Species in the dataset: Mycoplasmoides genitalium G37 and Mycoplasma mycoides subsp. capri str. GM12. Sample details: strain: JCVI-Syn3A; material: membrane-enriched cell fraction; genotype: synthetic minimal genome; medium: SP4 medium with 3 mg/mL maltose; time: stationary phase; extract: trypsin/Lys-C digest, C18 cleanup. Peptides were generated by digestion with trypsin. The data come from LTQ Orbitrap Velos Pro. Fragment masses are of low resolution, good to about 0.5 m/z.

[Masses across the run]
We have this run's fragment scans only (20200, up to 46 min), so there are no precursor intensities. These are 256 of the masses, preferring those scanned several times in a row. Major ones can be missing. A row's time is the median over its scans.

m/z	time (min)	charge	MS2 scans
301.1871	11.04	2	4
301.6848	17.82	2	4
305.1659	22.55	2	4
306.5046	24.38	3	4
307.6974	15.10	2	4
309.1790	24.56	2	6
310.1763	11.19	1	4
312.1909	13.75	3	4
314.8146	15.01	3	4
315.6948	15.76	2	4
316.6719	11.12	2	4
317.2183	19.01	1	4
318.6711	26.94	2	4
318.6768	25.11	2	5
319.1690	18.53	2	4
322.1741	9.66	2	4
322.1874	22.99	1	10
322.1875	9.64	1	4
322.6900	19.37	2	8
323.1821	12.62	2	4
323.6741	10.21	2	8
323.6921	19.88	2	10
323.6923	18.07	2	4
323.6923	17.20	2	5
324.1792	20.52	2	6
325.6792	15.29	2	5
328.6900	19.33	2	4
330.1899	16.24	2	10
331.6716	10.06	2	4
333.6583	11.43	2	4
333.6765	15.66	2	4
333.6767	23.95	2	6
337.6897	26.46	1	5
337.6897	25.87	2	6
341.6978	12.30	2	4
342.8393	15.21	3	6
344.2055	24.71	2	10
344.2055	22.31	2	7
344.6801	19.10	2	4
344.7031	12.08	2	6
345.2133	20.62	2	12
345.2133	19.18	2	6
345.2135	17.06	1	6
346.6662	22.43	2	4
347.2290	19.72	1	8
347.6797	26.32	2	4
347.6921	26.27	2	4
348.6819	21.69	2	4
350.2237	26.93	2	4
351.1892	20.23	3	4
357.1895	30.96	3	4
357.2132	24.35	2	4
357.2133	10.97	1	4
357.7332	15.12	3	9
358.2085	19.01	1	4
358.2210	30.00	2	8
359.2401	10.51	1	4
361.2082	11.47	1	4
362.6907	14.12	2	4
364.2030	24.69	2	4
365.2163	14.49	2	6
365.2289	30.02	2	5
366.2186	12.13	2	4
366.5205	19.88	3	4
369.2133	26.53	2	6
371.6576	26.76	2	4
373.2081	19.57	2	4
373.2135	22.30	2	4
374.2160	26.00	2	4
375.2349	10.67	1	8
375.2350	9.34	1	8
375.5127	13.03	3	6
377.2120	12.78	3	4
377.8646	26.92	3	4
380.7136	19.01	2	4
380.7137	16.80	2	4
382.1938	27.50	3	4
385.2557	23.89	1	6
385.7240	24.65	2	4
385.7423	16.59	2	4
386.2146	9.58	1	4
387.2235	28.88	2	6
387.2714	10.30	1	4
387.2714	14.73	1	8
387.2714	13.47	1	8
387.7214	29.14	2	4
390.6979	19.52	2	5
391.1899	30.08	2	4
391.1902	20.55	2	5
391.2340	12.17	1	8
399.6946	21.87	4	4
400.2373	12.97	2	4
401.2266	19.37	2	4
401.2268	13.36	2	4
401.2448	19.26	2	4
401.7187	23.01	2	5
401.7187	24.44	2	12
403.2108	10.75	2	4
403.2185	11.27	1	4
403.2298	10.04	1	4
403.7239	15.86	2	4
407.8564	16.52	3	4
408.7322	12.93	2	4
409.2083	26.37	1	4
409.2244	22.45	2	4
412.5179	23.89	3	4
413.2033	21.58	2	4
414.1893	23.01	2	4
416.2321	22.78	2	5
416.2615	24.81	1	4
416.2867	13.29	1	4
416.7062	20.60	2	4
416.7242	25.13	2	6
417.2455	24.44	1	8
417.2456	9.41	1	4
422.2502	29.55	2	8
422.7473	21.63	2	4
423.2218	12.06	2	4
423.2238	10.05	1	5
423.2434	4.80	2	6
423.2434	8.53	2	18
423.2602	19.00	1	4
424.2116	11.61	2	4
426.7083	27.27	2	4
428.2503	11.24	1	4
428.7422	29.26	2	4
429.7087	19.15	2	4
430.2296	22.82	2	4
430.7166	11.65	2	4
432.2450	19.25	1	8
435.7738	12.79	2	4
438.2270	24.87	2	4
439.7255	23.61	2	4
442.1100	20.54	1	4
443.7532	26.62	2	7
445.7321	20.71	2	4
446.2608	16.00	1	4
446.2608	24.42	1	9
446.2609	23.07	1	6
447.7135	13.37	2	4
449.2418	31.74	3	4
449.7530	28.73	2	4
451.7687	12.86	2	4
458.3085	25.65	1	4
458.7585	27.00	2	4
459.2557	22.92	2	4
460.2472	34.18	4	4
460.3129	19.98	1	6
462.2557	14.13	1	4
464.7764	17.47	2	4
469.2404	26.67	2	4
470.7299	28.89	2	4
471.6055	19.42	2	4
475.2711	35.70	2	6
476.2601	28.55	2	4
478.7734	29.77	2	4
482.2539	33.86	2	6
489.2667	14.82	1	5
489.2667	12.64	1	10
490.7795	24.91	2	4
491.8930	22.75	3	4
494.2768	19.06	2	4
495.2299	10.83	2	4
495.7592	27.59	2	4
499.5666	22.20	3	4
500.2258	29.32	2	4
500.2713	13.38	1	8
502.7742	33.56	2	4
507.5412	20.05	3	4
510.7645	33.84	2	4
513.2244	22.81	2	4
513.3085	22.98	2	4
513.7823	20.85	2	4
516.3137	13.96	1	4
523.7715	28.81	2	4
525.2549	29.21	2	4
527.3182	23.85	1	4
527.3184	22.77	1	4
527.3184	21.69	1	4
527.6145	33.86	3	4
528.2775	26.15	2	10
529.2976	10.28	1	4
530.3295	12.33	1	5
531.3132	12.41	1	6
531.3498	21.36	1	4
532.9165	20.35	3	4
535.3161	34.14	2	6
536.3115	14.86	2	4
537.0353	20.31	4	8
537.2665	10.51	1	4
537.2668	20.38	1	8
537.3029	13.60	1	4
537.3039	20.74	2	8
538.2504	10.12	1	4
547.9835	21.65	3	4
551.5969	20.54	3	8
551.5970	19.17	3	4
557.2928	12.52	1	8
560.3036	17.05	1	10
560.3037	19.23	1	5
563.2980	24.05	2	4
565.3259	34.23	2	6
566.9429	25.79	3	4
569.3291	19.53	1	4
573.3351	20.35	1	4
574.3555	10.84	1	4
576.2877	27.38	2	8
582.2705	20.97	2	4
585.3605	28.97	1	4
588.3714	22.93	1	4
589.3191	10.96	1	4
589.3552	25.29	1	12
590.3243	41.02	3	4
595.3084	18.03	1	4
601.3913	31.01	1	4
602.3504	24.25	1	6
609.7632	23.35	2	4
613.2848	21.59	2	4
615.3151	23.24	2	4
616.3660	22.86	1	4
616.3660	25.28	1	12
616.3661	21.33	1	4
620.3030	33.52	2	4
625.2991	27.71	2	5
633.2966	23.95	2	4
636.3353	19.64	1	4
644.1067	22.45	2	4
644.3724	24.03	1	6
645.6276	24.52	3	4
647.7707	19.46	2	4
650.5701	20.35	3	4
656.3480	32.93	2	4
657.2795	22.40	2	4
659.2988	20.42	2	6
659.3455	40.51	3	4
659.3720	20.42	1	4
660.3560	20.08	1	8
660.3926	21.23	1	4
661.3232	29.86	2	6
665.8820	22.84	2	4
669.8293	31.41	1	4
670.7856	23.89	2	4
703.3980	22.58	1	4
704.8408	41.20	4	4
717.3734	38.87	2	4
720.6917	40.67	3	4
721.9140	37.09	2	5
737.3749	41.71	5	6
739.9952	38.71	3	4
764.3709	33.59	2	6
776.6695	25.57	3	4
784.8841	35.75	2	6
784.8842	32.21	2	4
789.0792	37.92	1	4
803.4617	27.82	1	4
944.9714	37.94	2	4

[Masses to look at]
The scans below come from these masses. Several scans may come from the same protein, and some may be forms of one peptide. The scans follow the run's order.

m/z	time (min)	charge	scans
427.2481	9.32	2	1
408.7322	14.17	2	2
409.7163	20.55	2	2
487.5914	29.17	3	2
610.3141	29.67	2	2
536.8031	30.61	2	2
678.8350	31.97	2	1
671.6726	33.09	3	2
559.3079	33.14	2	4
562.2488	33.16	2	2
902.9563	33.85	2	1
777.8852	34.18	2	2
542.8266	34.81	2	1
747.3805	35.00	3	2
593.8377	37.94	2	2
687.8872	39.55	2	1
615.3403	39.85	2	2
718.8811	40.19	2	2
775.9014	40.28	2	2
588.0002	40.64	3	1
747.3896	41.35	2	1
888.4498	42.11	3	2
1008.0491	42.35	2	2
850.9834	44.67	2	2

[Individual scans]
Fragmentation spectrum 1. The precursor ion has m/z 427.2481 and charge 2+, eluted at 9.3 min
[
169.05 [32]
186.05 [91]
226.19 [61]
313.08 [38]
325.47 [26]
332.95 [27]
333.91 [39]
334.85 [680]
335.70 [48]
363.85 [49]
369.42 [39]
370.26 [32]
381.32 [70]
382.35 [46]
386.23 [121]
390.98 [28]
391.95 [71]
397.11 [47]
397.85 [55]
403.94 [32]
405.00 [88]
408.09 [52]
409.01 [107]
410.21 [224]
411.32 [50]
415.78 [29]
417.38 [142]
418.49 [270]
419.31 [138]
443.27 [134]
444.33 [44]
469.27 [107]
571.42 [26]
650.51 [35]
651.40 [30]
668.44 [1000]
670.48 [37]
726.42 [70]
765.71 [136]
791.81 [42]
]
Matched peaks: b2-17 at 169.05, b2 at 186.05, y6(2+) at 334.85, p-18(2+) at 418.49, y4 at 443.27, y4 13C at 444.33, y5 at 571.42, y6 at 668.44
Hits:
* ANPKPQAK [fairly confident, 95%]

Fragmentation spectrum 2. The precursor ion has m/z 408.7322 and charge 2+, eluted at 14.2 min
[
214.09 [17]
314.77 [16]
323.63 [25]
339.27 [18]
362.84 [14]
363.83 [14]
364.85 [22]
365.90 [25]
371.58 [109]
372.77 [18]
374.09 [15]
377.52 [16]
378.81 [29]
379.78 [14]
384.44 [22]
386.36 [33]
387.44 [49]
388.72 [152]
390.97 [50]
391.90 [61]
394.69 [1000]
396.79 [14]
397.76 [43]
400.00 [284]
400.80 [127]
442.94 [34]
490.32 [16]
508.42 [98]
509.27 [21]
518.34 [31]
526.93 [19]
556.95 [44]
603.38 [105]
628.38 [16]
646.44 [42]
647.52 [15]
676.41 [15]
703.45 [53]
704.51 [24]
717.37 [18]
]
Matched peaks: p-18(2+) at 400.00, y5 at 518.34, y6 at 646.44, y6 13C at 647.52, y7 at 703.45, y7 13C at 704.51
Hits:
* IGQTNVGK [leaning, 65%]
* other [doubtful, 35%]

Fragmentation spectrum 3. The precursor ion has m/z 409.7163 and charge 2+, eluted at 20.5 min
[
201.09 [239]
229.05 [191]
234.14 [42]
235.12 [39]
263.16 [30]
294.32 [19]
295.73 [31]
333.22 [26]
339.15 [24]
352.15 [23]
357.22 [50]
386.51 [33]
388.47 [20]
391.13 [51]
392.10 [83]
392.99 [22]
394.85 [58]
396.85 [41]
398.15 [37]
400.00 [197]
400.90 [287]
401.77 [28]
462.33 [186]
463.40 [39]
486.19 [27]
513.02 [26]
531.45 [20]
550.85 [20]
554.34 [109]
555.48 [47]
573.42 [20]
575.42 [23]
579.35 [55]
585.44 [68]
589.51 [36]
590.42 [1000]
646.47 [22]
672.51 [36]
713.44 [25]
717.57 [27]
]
Matched peaks: a2 at 201.09, b2 at 229.05, y2 at 234.14, y3 at 333.22, b3-18 at 339.15, b3 at 357.22, p-18(2+) at 400.90, y4 at 462.33, y4 13C at 463.40, b4 at 486.19, b5 at 585.44, y5 at 590.42, b6 at 672.51
Hits:
* DLQEVSK [confident, 99%]

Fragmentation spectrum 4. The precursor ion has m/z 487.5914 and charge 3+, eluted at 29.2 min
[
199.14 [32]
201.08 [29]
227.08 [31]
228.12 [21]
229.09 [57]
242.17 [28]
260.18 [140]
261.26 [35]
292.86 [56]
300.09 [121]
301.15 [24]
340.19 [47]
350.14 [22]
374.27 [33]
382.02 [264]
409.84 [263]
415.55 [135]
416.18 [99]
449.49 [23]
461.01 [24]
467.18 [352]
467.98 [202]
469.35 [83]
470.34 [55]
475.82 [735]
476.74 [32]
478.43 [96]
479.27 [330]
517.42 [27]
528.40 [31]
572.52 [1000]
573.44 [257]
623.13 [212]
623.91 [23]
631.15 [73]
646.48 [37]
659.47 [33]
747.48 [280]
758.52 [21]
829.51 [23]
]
Matched peaks: b2-18 at 199.14, y5(2+) at 292.86, b3-18 at 300.09, y6(2+) at 350.14, b7(2+) or y10(3+) at 382.02, y8(2+) at 467.18, b10(2+) at 517.42, b5 at 528.40, y10(2+) at 572.52, y11(2+) at 623.13
Hits:
* DTTPIPHN(+0.98)GVRPR [fairly confident, 95%]

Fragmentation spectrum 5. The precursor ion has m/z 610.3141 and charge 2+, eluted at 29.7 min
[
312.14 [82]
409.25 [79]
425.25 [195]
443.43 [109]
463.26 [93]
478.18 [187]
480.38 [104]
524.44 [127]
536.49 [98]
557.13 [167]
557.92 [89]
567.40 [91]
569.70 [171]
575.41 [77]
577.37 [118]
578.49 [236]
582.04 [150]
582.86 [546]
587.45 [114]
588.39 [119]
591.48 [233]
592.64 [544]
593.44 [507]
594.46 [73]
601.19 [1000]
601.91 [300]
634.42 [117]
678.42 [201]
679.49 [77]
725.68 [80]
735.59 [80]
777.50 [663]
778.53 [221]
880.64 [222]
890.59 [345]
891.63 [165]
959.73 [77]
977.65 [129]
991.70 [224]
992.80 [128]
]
Matched peaks: b3-18 at 312.14, b4-18 at 425.25, b4 at 443.43, y4 at 478.18, b5-18 at 524.44, y5 at 577.37, p-18(2+) at 601.19, y6 at 678.42, y6 13C at 679.49, y7 at 777.50, y7 13C at 778.53, y8 at 890.59, y8 13C at 891.63, y9 at 991.70, y9 13C at 992.80
Hits:
* NNTIVTVSDEK [confident, 99%]

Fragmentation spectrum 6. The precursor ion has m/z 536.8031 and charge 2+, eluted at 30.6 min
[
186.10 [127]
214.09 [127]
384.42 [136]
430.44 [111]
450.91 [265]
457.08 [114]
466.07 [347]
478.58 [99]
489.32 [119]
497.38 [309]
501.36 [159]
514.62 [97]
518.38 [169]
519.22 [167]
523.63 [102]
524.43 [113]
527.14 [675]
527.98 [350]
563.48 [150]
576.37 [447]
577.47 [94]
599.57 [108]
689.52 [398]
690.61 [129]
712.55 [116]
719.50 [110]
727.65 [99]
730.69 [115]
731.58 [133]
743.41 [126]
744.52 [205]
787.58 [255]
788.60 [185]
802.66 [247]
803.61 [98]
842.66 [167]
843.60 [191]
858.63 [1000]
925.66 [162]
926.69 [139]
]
Matched peaks: b4 at 384.42, y9(2+) at 466.07, y5 at 489.32, b5 at 497.38, y10(2+) at 501.36, y6 at 576.37, y6 13C at 577.47, y7 at 689.52, y7 13C at 690.61, y8 at 802.66, y8 13C at 803.61
Hits:
* AAQLISEAAAK [confident, 99%]

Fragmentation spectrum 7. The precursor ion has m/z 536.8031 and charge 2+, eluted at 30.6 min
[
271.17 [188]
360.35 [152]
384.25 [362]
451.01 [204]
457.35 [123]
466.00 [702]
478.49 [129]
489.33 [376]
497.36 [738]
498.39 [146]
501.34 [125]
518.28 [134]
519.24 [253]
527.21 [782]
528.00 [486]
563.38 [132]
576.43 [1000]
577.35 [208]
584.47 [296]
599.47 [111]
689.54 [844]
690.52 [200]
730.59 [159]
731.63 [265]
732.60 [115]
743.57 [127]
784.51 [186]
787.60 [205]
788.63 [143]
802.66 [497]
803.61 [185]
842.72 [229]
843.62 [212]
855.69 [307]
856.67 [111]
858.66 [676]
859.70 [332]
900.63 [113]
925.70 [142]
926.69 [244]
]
Same precursor as scan 6 and at about the same time. Recurring here: that scan's b4, b5, y5, y6, y7, y8, y9(2+) and y10(2+).
Matched peaks: b3 at 271.17, y4 at 360.35, b4 at 384.25, y9(2+) at 466.00, y5 at 489.33, b5 at 497.36, b5 13C at 498.39, y10(2+) at 501.34, y6 at 576.43, y6 13C at 577.35, b6 at 584.47, y7 at 689.54, y7 13C at 690.52, b8 at 784.51, y8 at 802.66, y8 13C at 803.61, b9 at 855.69, b9 13C at 856.67, b10 at 926.69
Hits:
* AAQLISEAAAK [confident, 99%]

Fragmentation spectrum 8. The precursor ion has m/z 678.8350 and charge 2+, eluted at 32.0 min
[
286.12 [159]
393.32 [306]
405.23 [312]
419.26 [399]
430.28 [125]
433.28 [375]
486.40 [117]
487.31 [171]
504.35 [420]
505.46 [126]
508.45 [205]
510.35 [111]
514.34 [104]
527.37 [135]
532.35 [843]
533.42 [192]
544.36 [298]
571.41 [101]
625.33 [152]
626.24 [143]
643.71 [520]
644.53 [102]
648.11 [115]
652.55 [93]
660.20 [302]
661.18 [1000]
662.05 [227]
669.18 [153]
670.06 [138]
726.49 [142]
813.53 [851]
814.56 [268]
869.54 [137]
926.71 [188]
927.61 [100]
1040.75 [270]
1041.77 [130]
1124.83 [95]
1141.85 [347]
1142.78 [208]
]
Matched peaks: y4 at 510.35, b5-17 at 527.37, b5 at 544.36, y10(2+) at 571.41, y5 at 625.33, y6 at 726.49, y7 at 813.53, y7 13C at 814.56, y8 at 926.71, y8 13C at 927.61, y9 at 1040.75, y9 13C at 1041.77, y10 at 1141.85, y10 13C at 1142.78
Hits:
* NTTNISTDYSLK [confident, 99%]

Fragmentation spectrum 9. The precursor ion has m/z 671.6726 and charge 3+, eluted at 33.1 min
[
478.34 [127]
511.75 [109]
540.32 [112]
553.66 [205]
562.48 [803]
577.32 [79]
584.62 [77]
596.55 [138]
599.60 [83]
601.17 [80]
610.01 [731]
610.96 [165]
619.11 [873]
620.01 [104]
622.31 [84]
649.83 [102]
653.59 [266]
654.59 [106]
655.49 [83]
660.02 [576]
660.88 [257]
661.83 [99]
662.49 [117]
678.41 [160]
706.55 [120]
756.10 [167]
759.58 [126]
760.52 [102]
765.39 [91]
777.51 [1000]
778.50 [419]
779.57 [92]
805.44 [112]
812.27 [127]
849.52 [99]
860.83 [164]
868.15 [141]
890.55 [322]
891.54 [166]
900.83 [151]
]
Compared with scan 5, the neutral mass is about 793.38 Da heavier. Recurring here: that scan's y4, y5, y6, y7 and y8.
Matched peaks: y4 at 478.34, b9(2+) at 511.75, y10(2+) or b10-18(2+) at 553.66, b10(2+) at 562.48, y5 at 577.32, b11-18(2+) or y11(2+) at 610.01, b11(2+) at 619.11, y6 at 678.41, y7 at 777.51, y7 13C at 778.50, b15(2+) at 812.27, y8 at 890.55, y8 13C at 891.54
Hits:
* AHIHSTFNNTIVTVSDEK [confident, 99%]

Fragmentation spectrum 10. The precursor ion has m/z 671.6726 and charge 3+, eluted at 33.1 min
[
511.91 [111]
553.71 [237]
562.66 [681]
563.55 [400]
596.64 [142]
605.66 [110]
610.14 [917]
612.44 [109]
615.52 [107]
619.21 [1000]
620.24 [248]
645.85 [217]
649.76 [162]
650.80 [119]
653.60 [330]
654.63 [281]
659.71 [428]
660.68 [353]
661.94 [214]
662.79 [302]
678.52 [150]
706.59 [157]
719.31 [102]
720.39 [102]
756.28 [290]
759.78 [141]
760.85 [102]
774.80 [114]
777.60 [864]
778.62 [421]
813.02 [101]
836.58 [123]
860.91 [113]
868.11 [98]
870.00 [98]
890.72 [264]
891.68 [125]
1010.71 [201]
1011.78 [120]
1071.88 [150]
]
Same precursor as scan 9 and at about the same time. Recurring here: that scan's b9(2+), b10(2+), b11(2+), y6, y7 and y8.
Matched peaks: b9(2+) at 511.91, y10(2+) or b10-18(2+) at 553.71, b10(2+) at 562.66, b11-18(2+) or y11(2+) at 610.14, b11(2+) at 619.21, b12-18(2+) at 659.71, y6 at 678.52, b13(2+) at 719.31, y7 at 777.60, y7 13C at 778.62, y8 at 890.72, y8 13C at 891.68
Hits:
* AHIHSTFNNTIVTVSDEK [leaning, 80%]
* other [doubtful, 20%]

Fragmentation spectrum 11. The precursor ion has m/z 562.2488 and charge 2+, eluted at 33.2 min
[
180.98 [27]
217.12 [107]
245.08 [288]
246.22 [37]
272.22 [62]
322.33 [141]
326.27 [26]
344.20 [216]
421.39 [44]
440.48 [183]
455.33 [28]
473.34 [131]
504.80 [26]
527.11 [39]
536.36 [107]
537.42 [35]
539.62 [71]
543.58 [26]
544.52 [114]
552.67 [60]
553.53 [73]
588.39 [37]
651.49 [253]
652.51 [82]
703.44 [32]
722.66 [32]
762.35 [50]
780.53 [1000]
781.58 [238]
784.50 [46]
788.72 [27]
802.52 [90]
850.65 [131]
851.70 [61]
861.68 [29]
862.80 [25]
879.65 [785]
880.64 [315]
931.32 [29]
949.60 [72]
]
Matched peaks: a2 at 217.12, b2 at 245.08, y2 at 322.33, b3 at 344.20, y3 at 421.39, y7(2+) at 440.48, b4-18 at 455.33, b4 at 473.34, y8(2+) at 504.80, y4 at 536.36, y4 13C at 537.42, p-18(2+) at 553.53, b5 at 588.39, y5 at 651.49, y5 13C at 652.51, b6 at 703.44, y6-18 at 762.35, y6 at 780.53, y6 13C at 781.58, b7-18 at 784.50, b7 at 802.52, y7-18 at 861.68, y7 at 879.65, y7 13C at 880.64, b8 at 949.60
Hits:
* DEVEDDVFR [confident, 99%]

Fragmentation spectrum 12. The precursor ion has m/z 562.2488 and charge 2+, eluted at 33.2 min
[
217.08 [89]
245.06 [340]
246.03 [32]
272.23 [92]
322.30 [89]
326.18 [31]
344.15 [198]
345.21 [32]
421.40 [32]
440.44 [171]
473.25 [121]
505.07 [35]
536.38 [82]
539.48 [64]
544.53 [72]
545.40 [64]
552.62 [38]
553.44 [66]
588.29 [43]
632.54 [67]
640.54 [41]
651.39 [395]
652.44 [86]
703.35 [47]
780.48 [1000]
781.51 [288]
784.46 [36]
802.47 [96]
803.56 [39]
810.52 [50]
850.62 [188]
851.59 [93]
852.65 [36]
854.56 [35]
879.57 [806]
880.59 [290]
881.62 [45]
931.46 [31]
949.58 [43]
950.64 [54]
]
The same precursor as scan 11 and at about the same time. Recurring here: that scan's y2, y3, y4, y5, y6, y7, y7(2+) and y8(2+).
Matched peaks: a2 at 217.08, b2 at 245.06, y2 at 322.30, b3-18 at 326.18, b3 at 344.15, y3 at 421.40, y7(2+) at 440.44, b4 at 473.25, y8(2+) at 505.07, y4 at 536.38, p-18(2+) at 553.44, b5 at 588.29, y5 at 651.39, y5 13C at 652.44, b6 at 703.35, y6 at 780.48, y6 13C at 781.51, b7-18 at 784.46, b7 at 802.47, b7 13C at 803.56, y7 at 879.57, y7 13C at 880.59, b8-18 at 931.46, b8 at 949.58
Hits:
* DEVEDDVFR [confident, 99%]

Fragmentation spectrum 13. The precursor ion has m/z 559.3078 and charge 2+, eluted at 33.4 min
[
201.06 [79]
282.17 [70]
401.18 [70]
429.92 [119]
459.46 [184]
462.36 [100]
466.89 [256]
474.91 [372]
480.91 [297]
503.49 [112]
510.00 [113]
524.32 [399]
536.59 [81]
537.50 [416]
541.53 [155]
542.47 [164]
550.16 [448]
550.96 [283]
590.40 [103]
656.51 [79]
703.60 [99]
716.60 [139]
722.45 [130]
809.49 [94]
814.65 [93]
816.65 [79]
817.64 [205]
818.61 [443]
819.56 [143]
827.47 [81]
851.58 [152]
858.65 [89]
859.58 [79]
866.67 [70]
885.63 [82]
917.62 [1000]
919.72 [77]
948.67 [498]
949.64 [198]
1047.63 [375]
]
Relative to scan 3, this peptide measures about 299.18 Da heavier. Recurring here: that scan's y4 and y5. Shifted by that mass: that scan's b3 to 656.51 (b6 here).
Matched peaks: b2 at 201.06, b3-18 at 282.17, y8(2+) at 459.46, y4 at 462.36, y9(2+) at 510.00, p-18(2+) at 550.16, y5 at 590.40, b6 at 656.51, y6 at 703.60, y7 at 818.61, y7 13C at 819.56, b8-18 at 866.67, y8 at 917.62
Hits:
* VTVDLQEVSK [confident, 99%]

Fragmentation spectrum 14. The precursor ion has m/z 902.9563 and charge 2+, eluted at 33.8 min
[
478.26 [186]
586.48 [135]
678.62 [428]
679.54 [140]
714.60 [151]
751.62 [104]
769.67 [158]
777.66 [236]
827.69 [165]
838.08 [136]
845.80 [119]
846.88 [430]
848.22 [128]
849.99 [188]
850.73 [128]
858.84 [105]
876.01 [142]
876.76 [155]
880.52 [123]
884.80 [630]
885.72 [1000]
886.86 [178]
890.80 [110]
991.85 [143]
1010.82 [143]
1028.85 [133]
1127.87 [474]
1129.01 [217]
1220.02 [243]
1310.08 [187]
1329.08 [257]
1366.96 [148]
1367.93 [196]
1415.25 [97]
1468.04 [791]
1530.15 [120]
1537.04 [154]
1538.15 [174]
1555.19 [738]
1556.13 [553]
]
Relative to scan 9, the neutral mass is about 208.10 Da lighter. Shared peaks include that scan's y6, y7 and y8.
Matched peaks: b5 at 586.48, y6 at 678.62, y6 13C at 679.54, y7 at 777.66, y15(2+) at 846.88, y8 at 890.80, y9 at 991.85, b9-18 at 1010.82, b9 at 1028.85, b10 at 1127.87, b10 13C at 1129.01, y12 at 1366.96, y13 at 1468.04, b14 at 1530.15, y14-18 at 1537.04, y14-18 13C at 1538.15, y14 at 1555.19, y14 13C at 1556.13
Hits:
* IHSTFNNTIVTVSDEK [confident, 99%]

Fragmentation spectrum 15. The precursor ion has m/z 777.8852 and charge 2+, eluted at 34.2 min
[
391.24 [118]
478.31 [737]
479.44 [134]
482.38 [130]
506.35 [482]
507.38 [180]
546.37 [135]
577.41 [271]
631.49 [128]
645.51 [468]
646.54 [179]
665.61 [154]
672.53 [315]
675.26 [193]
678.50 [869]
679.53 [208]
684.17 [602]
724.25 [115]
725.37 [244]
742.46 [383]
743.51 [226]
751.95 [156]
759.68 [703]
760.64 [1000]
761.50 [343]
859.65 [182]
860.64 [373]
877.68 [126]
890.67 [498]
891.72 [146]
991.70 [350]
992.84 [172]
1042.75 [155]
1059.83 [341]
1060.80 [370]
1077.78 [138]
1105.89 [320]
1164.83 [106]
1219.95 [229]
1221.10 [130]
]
Relative to scan 14, this peptide measures about 250.14 Da lighter. Recurring here: that scan's y6, y8 and y9. Moved by the same mass: scan 14's b10 to 877.68 (b8 here).
Matched peaks: y3 at 391.24, y4 at 478.31, y4 13C at 479.44, b5-18 at 546.37, y5 at 577.41, b6 at 665.61, y6 at 678.50, y6 13C at 679.53, y12(2+) at 684.17, b8-18 at 859.65, b8 at 877.68, y8 at 890.67, y8 13C at 891.72, y9 at 991.70, y9 13C at 992.84, b10 at 1077.78, y10 at 1105.89, b11 at 1164.83
Hits:
* STFNNTIVTVSDEK [confident, 99%]

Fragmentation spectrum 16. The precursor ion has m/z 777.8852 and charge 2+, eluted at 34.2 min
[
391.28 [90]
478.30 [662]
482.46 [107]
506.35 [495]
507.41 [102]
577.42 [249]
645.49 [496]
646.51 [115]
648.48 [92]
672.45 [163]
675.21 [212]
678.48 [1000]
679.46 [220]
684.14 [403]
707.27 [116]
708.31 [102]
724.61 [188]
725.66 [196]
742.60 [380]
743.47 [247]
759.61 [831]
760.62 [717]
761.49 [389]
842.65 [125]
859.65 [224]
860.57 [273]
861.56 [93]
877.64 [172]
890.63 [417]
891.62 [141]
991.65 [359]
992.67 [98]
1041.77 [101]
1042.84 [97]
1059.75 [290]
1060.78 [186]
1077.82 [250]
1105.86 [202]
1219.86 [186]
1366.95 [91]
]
The same precursor as scan 15 and at about the same time. Recurring here: scan 15's y3, y4, y5, y6, y8, y9, y10 and y12(2+).
Matched peaks: y3 at 391.28, y4 at 478.30, y5 at 577.42, b6-17 at 648.48, y12-18(2+) at 675.21, y6 at 678.48, y6 13C at 679.46, y12(2+) at 684.14, y13-18(2+) at 725.66, b8-18 at 859.65, b8-17 at 860.57, b8-17 13C at 861.56, b8 at 877.64, y8 at 890.63, y8 13C at 891.62, y9 at 991.65, y9 13C at 992.67, b10-18 at 1059.75, b10-18 13C at 1060.78, b10 at 1077.82, y10 at 1105.86, y11 at 1219.86, y12 at 1366.95
Hits:
* STFNNTIVTVSDEK [confident, 99%]

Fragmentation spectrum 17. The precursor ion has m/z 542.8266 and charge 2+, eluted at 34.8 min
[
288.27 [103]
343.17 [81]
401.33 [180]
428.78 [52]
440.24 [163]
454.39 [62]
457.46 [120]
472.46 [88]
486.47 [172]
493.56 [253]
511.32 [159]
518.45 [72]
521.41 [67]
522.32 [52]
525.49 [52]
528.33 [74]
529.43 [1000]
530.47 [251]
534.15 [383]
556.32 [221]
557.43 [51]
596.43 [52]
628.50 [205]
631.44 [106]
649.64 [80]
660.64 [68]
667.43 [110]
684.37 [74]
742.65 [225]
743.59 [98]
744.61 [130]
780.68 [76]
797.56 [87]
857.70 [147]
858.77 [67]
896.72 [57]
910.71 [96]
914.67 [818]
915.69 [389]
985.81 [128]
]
Matched peaks: b4 at 454.39, y9(2+) at 486.47, y5 at 518.45, p-18(2+) at 534.15, y6 at 631.44, y7 at 744.61, y8 at 857.70, y8 13C at 858.77, b9 at 910.71
Hits:
* INILIQSGAR [leaning, 80%]
* other [doubtful, 20%]

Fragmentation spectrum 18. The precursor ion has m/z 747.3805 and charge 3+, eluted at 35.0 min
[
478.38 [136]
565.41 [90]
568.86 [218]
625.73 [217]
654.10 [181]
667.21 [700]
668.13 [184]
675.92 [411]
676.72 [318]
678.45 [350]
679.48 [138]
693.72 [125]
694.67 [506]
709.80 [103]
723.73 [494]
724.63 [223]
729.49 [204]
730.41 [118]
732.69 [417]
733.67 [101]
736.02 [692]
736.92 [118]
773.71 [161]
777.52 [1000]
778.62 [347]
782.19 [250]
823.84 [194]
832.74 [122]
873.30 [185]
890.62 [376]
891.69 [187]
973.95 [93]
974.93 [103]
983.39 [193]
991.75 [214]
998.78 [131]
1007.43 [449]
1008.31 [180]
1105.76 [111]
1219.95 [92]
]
Matched peaks: y4 at 478.38, b11(2+) at 625.73, b12-18(2+) at 667.21, b12(2+) at 675.92, y6 at 678.45, y6 13C at 679.48, y19(3+) at 709.80, b13-18(2+) at 723.73, b13(2+) at 732.69, b7 or b14-17(2+) at 773.71, y7 at 777.52, y7 13C at 778.62, b14(2+) at 782.19, b15(2+) at 832.74, b16-18(2+) at 873.30, y8 at 890.62, y8 13C at 891.69, b18(2+) at 983.39, y9 at 991.75, y18(2+) at 1007.43, y10 at 1105.76
Hits:
* (+57.02)-GIAHIHSTFNNTIVTVSDEK [doubtful, 35%]
* GIAHIH(+57.02)STFNNTIVTVSDEK [doubtful, 15%]
* GIAH(+57.02)IHSTFNNTIVTVSDEK [doubtful, 15%]
* other [doubtful, 35%]

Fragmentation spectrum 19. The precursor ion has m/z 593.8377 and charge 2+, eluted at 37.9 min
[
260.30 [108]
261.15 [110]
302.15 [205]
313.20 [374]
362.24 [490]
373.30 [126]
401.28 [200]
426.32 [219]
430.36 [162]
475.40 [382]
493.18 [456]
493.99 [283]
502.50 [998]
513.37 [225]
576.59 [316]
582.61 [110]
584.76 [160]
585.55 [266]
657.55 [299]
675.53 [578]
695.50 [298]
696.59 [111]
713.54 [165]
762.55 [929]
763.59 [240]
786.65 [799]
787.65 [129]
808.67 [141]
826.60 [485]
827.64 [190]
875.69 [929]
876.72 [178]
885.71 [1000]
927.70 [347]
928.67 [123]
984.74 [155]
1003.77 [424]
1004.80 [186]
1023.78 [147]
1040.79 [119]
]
Matched peaks: y2 at 260.30, b3 at 302.15, a4 or y3 at 373.30, b4 at 401.28, y4 at 430.36, y9(2+) at 493.18, p-18(2+) at 584.76, y6 at 657.55, y7 at 786.65, y7 13C at 787.65, y8 at 885.71, b9 at 927.70, b9 13C at 928.67, y9 at 984.74, b10 at 1040.79
Hits:
* SDVVENLGILK [confident, 99%]

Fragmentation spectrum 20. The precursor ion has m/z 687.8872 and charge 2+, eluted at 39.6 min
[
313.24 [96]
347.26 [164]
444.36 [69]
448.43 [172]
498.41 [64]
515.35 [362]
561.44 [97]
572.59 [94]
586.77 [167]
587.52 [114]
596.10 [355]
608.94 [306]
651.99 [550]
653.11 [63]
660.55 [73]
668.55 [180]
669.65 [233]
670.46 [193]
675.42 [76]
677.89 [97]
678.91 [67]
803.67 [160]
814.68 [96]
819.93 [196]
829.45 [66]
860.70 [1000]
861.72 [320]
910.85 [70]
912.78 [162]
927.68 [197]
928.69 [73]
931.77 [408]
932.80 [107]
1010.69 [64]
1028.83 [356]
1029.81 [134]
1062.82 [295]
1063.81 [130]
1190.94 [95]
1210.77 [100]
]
Matched peaks: b3 at 313.24, y3 at 347.26, b4 at 444.36, y4 at 448.43, b5-17 at 498.41, b5 at 515.35, y5 at 561.44, b6 at 572.59, y11(2+) at 596.10, b7-17 at 668.55, y7 at 803.67, b8 at 814.68, y8 at 860.70, y8 13C at 861.72, b9-17 at 910.85, b9 at 927.68, b9 13C at 928.69, y9 at 931.77, y9 13C at 932.80, b10-18 at 1010.69, b10 at 1028.83, b10 13C at 1029.81, y10 at 1062.82, y10 13C at 1063.81, y11 at 1190.94, b12-18 at 1210.77
Hits:
* ALQMAGLEITSIK [confident, 99%]

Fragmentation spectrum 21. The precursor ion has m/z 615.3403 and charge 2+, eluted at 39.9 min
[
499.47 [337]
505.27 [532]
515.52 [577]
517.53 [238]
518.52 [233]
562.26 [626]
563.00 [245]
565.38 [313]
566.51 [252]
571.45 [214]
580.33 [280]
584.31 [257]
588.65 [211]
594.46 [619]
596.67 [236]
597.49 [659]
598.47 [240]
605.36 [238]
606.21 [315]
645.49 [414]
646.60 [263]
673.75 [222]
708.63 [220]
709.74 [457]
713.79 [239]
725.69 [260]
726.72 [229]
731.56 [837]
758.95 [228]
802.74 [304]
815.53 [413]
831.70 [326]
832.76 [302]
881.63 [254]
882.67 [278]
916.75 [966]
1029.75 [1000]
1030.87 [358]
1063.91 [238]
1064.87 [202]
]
Matched peaks: b5 at 499.47, y4 at 505.27, y9(2+) at 515.52, p-18(2+) at 606.21, b7-17 at 708.63, b7 at 725.69, y6 at 731.56, y7 at 802.74, y8 at 916.75, y9 at 1029.75, y9 13C at 1030.87
Hits:
* SILNALINEDK [confident, 99%]

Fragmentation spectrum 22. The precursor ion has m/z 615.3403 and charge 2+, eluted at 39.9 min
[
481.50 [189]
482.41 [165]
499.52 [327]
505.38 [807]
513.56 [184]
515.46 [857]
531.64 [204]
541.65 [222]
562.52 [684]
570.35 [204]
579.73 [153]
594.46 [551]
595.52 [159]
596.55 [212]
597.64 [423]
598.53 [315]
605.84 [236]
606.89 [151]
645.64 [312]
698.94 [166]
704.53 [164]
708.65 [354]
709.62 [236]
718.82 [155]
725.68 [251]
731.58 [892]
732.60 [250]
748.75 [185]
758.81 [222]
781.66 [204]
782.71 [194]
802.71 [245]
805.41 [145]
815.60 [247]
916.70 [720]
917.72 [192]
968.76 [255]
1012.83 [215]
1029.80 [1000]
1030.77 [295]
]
The same precursor as scan 21 and at about the same time. The peaks in common include that scan's b5, b7, y4, y6, y7, y8, y9 and y9(2+).
Matched peaks: b5-18 at 481.50, b5 at 499.52, y4 at 505.38, y9(2+) at 515.46, b7-17 at 708.65, b7 at 725.68, y6 at 731.58, y6 13C at 732.60, y7 at 802.71, y8 at 916.70, y8 13C at 917.72, b9 at 968.76, y9 at 1029.80, y9 13C at 1030.77
Hits:
* SILNALINEDK [confident, 99%]

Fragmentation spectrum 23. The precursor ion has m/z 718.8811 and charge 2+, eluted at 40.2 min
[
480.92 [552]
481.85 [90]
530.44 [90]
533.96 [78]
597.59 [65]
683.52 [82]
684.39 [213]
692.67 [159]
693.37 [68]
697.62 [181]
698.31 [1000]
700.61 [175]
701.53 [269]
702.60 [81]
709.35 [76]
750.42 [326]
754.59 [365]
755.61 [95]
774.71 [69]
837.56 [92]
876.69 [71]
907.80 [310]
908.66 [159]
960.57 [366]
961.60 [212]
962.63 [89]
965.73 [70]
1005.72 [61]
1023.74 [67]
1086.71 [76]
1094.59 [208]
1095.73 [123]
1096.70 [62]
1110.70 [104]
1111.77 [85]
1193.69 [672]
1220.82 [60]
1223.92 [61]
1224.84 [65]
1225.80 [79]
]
Matched peaks: y8 at 750.42, b7 at 774.71, y9 at 837.56, y10-18 at 1005.72, y10 at 1023.74, b11 at 1086.71, y11 at 1110.70, y11 13C at 1111.77, y12 at 1223.92
Hits:
* NVLSWSSAGAIGFK [leaning, 80%]
* other [doubtful, 20%]

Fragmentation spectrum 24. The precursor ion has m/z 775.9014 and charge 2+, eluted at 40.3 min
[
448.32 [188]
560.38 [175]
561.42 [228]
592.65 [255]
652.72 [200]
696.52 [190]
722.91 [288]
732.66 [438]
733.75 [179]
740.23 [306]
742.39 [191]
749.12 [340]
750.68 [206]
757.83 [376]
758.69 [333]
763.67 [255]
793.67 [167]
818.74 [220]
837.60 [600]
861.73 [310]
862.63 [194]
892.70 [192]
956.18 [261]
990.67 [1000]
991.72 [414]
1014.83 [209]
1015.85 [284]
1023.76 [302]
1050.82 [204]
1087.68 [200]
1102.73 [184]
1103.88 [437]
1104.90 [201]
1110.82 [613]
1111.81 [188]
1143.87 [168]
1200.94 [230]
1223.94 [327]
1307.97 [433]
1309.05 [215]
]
Matched peaks: y6 at 592.65, b6-18 at 696.52, y8 at 750.68, y9 at 837.60, y10 at 1023.76, b11 at 1087.68, y11 at 1110.82, y11 13C at 1111.81, b12 at 1200.94, y12 at 1223.94
Hits:
* (+57.02)-GNVLSWSSAGAIGFK [doubtful, 35%]
* other [leaning, 65%]

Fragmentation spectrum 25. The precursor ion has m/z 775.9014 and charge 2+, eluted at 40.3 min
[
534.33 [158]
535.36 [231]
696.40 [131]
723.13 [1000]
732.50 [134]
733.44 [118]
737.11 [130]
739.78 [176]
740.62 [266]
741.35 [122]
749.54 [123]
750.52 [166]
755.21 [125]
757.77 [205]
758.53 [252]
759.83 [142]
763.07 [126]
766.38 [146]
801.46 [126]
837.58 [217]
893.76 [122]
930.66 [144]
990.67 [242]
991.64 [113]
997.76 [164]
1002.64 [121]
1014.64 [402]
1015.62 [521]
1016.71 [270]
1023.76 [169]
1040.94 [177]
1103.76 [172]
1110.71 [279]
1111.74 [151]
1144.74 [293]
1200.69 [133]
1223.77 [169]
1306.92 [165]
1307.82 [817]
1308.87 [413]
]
Matched peaks: y5 at 535.36, b6-18 at 696.40, y8-18 at 732.50, y8 at 750.52, b7 at 801.46, y9 at 837.58, y10 at 1023.76, y11 at 1110.71, y11 13C at 1111.74, b12 at 1200.69, y12 at 1223.77
Hits:
* (+57.02)-GNVLSWSSAGAIGFK [tentative, 55%]
* other [tentative, 45%]

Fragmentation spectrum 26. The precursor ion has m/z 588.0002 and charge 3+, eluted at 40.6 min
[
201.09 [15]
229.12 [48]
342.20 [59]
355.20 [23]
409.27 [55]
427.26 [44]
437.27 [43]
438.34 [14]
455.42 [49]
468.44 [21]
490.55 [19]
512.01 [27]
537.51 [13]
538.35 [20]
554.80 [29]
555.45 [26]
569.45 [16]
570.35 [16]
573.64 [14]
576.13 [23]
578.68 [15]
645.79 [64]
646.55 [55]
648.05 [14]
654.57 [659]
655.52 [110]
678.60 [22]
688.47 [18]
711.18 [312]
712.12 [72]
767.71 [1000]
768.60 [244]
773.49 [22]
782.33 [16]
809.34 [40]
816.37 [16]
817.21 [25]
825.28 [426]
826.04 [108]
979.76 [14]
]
Matched peaks: b2 at 229.12, b3 at 342.20, y3 at 355.20, a4 at 427.26, b4-18 at 437.27, b4-18 13C at 438.34, b4 at 455.42, y14(3+) at 512.01, y10(2+) at 554.80, y12(2+) at 654.57, y13(2+) at 711.18, y14(2+) at 767.71, y7 at 809.34, y15(2+) at 825.28
Hits:
* IDLIQAEGINNLIHAK [confident, 99%]

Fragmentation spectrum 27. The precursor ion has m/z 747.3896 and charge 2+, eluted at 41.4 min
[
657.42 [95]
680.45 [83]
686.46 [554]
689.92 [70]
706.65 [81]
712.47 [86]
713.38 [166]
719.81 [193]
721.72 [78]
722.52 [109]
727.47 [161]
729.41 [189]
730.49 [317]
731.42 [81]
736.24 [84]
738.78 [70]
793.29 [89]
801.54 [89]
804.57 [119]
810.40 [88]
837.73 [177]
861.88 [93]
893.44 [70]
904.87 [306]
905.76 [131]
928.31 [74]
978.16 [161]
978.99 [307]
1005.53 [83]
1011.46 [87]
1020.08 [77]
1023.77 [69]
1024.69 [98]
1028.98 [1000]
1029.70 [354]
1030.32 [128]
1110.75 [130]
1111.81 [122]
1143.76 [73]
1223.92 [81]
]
Matched peaks: b6 at 657.42, b7-17 at 727.47, p-18(2+) at 738.78, y9 at 837.73, y10-18 at 1005.53, y10 at 1023.77, y11 at 1110.75, b12 at 1143.76, y12 at 1223.92
Hits:
* GNVLSWSSAGAIGFK [fairly confident, 90%]

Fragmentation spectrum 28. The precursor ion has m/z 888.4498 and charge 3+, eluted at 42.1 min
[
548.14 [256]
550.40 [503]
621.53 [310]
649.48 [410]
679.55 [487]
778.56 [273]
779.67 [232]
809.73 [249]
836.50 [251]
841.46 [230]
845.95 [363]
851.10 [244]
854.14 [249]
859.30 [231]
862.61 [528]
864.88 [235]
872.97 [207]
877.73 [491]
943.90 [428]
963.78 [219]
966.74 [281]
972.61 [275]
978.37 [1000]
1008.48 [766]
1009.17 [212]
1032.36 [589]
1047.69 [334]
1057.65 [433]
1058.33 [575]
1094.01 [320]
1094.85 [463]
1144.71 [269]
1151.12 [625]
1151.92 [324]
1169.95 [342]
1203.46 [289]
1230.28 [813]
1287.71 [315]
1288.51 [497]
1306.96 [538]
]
Matched peaks: y4 at 550.40, y5 at 649.48, y12(2+) at 679.55, y6 at 778.56, y15(2+) at 851.10, y7 or y16-18(2+) at 877.73, b18(2+) at 943.90, y8-18 at 972.61, b19(2+) or y18(2+) at 1008.48, y9 at 1047.69, b20(2+) at 1057.65
Hits:
* VEAANYPFATIEPNVGIVEVPDYR [fairly confident, 90%]

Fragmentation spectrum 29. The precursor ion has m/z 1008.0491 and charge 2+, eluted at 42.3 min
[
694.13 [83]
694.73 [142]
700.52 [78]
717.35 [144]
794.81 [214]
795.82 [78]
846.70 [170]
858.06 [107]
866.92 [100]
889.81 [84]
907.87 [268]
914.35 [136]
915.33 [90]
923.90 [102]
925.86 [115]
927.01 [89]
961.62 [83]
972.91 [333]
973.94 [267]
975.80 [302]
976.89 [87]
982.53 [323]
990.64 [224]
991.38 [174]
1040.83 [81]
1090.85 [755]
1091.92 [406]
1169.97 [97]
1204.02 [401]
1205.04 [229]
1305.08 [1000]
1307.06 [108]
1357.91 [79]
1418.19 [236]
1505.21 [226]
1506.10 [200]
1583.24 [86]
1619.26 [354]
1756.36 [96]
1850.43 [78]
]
Matched peaks: b7-17 at 694.73, b8-18 at 794.81, y7 at 846.70, y15(2+) at 866.92, b9-18 at 907.87, y16-18(2+) at 914.35, b9 at 925.86, y8 at 975.80, y8 13C at 976.89, b10 at 1040.83, y9 at 1090.85, y9 13C at 1091.92, b11 at 1169.97, y10 at 1204.02, y10 13C at 1205.04, y11 at 1305.08, y12 at 1418.19, y13 at 1505.21, y13 13C at 1506.10, y14 at 1619.26, b16 at 1756.36
Hits:
* GILLNSLTLN(+0.98)EEQTDLLK [confident, 98%]

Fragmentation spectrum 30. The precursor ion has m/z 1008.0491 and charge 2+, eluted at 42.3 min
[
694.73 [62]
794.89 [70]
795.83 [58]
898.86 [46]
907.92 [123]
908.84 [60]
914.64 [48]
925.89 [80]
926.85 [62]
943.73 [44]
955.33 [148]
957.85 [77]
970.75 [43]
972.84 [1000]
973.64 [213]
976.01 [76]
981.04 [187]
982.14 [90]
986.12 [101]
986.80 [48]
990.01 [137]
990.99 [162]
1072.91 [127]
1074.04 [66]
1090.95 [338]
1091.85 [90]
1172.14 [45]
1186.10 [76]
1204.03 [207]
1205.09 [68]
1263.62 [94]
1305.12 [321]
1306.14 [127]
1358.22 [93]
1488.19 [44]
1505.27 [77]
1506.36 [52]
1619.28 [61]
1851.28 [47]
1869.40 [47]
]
Same precursor as scan 29 and at about the same time. A modification may sit on another residue here, which would move the fragments between the two sites. The peaks in common include scan 29's b9, y9, y10, y11, y13 and y14.
Matched peaks: b7-17 at 694.73, b8-18 at 794.89, b9-18 at 907.92, b9 at 925.89, y9-18 at 1072.91, y9-18 13C at 1074.04, y9 at 1090.95, y9 13C at 1091.85, y10-18 at 1186.10, y10 at 1204.03, y10 13C at 1205.09, y11 at 1305.12, y11 13C at 1306.14, y13-17 at 1488.19, y13 at 1505.27, y13 13C at 1506.36, y14 at 1619.28, b17-18 at 1851.28, b17 at 1869.40
Hits:
* GILLNSLTLNEEQ(+0.98)TDLLK [tentative, 50%]
* GILLNSLTLN(+0.98)EEQTDLLK [doubtful, 20%]
* other [doubtful, 30%]

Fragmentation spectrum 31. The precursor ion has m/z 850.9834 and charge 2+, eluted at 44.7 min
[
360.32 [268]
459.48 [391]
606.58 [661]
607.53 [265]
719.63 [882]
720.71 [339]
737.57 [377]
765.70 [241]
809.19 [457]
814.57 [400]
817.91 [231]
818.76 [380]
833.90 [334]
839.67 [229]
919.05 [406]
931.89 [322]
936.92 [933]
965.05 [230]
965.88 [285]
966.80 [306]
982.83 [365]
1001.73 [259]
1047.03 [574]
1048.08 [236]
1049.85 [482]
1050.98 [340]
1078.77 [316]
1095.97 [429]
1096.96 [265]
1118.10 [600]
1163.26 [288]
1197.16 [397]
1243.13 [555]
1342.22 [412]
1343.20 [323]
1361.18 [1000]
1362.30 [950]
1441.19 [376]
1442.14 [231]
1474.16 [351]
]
Matched peaks: y3 at 360.32, y4 at 459.48, y5 at 606.58, y5 13C at 607.53, y6 at 719.63, y6 13C at 720.71, y7 at 818.76, y8 at 931.89, b9-17 at 965.88, b9 at 982.83, y9 at 1047.03, y9 13C at 1048.08, b10 at 1095.97, b10 13C at 1096.96, y10 at 1118.10, b11 at 1243.13, b12 at 1342.22, b12 13C at 1343.20, y12 at 1361.18, y12 13C at 1362.30, b13 at 1441.19, b13 13C at 1442.14, y13 at 1474.16
Hits:
* NLINEADLVLFVVNK [confident, 99%]

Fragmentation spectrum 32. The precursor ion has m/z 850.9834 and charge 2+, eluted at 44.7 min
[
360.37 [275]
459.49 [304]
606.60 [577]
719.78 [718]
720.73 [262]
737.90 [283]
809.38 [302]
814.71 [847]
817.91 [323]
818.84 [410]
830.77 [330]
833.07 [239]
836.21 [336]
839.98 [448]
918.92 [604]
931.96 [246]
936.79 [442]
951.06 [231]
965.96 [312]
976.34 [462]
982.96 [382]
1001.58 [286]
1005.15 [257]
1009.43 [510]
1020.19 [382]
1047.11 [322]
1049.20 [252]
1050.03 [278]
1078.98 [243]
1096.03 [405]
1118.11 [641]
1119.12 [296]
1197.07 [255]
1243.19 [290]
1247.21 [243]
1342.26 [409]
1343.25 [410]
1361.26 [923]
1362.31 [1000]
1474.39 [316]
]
Same precursor as scan 31 and at about the same time. Recurring here: that scan's y3, y4, y5, y6, y7, y8, y9 and y10.
Matched peaks: y3 at 360.37, y4 at 459.49, y5 at 606.60, y6 at 719.78, y6 13C at 720.73, y13(2+) at 737.90, y7 at 818.84, y8 at 931.96, b9 at 982.96, y9 at 1047.11, b10-17 at 1078.98, b10 at 1096.03, y10 at 1118.11, y10 13C at 1119.12
Hits:
* NLINEADLVLFVVNK [confident, 99%]

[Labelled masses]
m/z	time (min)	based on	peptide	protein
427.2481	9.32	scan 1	ANPKPQAK	rpsK
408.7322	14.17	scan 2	IGQTNVGK (uncertain)	mnmE, if the peptide is right
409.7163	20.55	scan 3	DLQEVSK	crr
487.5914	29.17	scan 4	DTTPIPHN(+0.98)GVRPR	rpsK
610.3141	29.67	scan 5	NNTIVTVSDEK	rpsK
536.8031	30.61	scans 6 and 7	AAQLISEAAAK	rpsK
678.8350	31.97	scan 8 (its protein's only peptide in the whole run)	NTTNISTDYSLK	Prolipoprotein (A0AAE2EHA1) (rests on one peptide)
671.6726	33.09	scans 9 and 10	AHIHSTFNNTIVTVSDEK	rpsK
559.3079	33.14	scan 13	VTVDLQEVSK	crr
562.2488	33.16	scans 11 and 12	DEVEDDVFR	crr
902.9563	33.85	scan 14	IHSTFNNTIVTVSDEK	rpsK
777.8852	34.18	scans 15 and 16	STFNNTIVTVSDEK	rpsK
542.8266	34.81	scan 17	INILIQSGAR (uncertain)	mnmE, if the peptide is right
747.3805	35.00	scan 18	(+57.02)-GIAHIHSTFNNTIVTVSDEK (only a guess)	rpsK, if the peptide is right
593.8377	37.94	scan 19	SDVVENLGILK	mnmE
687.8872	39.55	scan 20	ALQMAGLEITSIK	rpsK
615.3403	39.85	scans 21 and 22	SILNALINEDK	mnmE
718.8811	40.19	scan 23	NVLSWSSAGAIGFK (uncertain)	rpsK, if the peptide is right
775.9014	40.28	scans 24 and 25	(+57.02)-GNVLSWSSAGAIGFK (uncertain)	rpsK, if the peptide is right
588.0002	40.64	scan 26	IDLIQAEGINNLIHAK	mnmE
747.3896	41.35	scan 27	GNVLSWSSAGAIGFK	rpsK
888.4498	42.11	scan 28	VEAANYPFATIEPNVGIVEVPDYR	ychF
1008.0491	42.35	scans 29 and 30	GILLNSLTLN(+0.98)EEQTDLLK	ychF
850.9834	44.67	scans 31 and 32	NLINEADLVLFVVNK	mnmE

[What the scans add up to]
- Scans 1, 4, 5, 6, 7, 9, 14, 15, 16, 20 and 27: 9 peptides of Small ribosomal subunit protein uS11 (rpsK, Q6MSP8, Mycoplasma mycoides). These scans cover residues 2-9, 21-53, 62-72 and 99-124 of its 129 residues. Scans 10, 18, 23, 24 and 25 may belong here too.
- Scans 3, 11, 12 and 13: 3 peptides of Glucose-specific phosphotransferase enzyme IIA component (crr, A0AAE2EJD7, Mycoplasma mycoides). These scans cover residues 22-30 and 108-117 of its 154 residues.
- Scans 19, 21, 22, 26, 31 and 32: 4 peptides of tRNA modification GTPase MnmE (mnmE, Q6MUE7, Mycoplasma mycoides). These scans cover residues 121-136, 232-242, 279-289 and 292-306 of its 452 residues. Scans 2 and 17 may belong here too.
- Scans 28 and 29: 2 peptides of Ribosome-binding ATPase YchF (ychF, A0AAE2JSX9, Mycoplasma mycoides). These scans cover residues 27-50 and 175-192 of its 364 residues. Scan 30 may belong here too.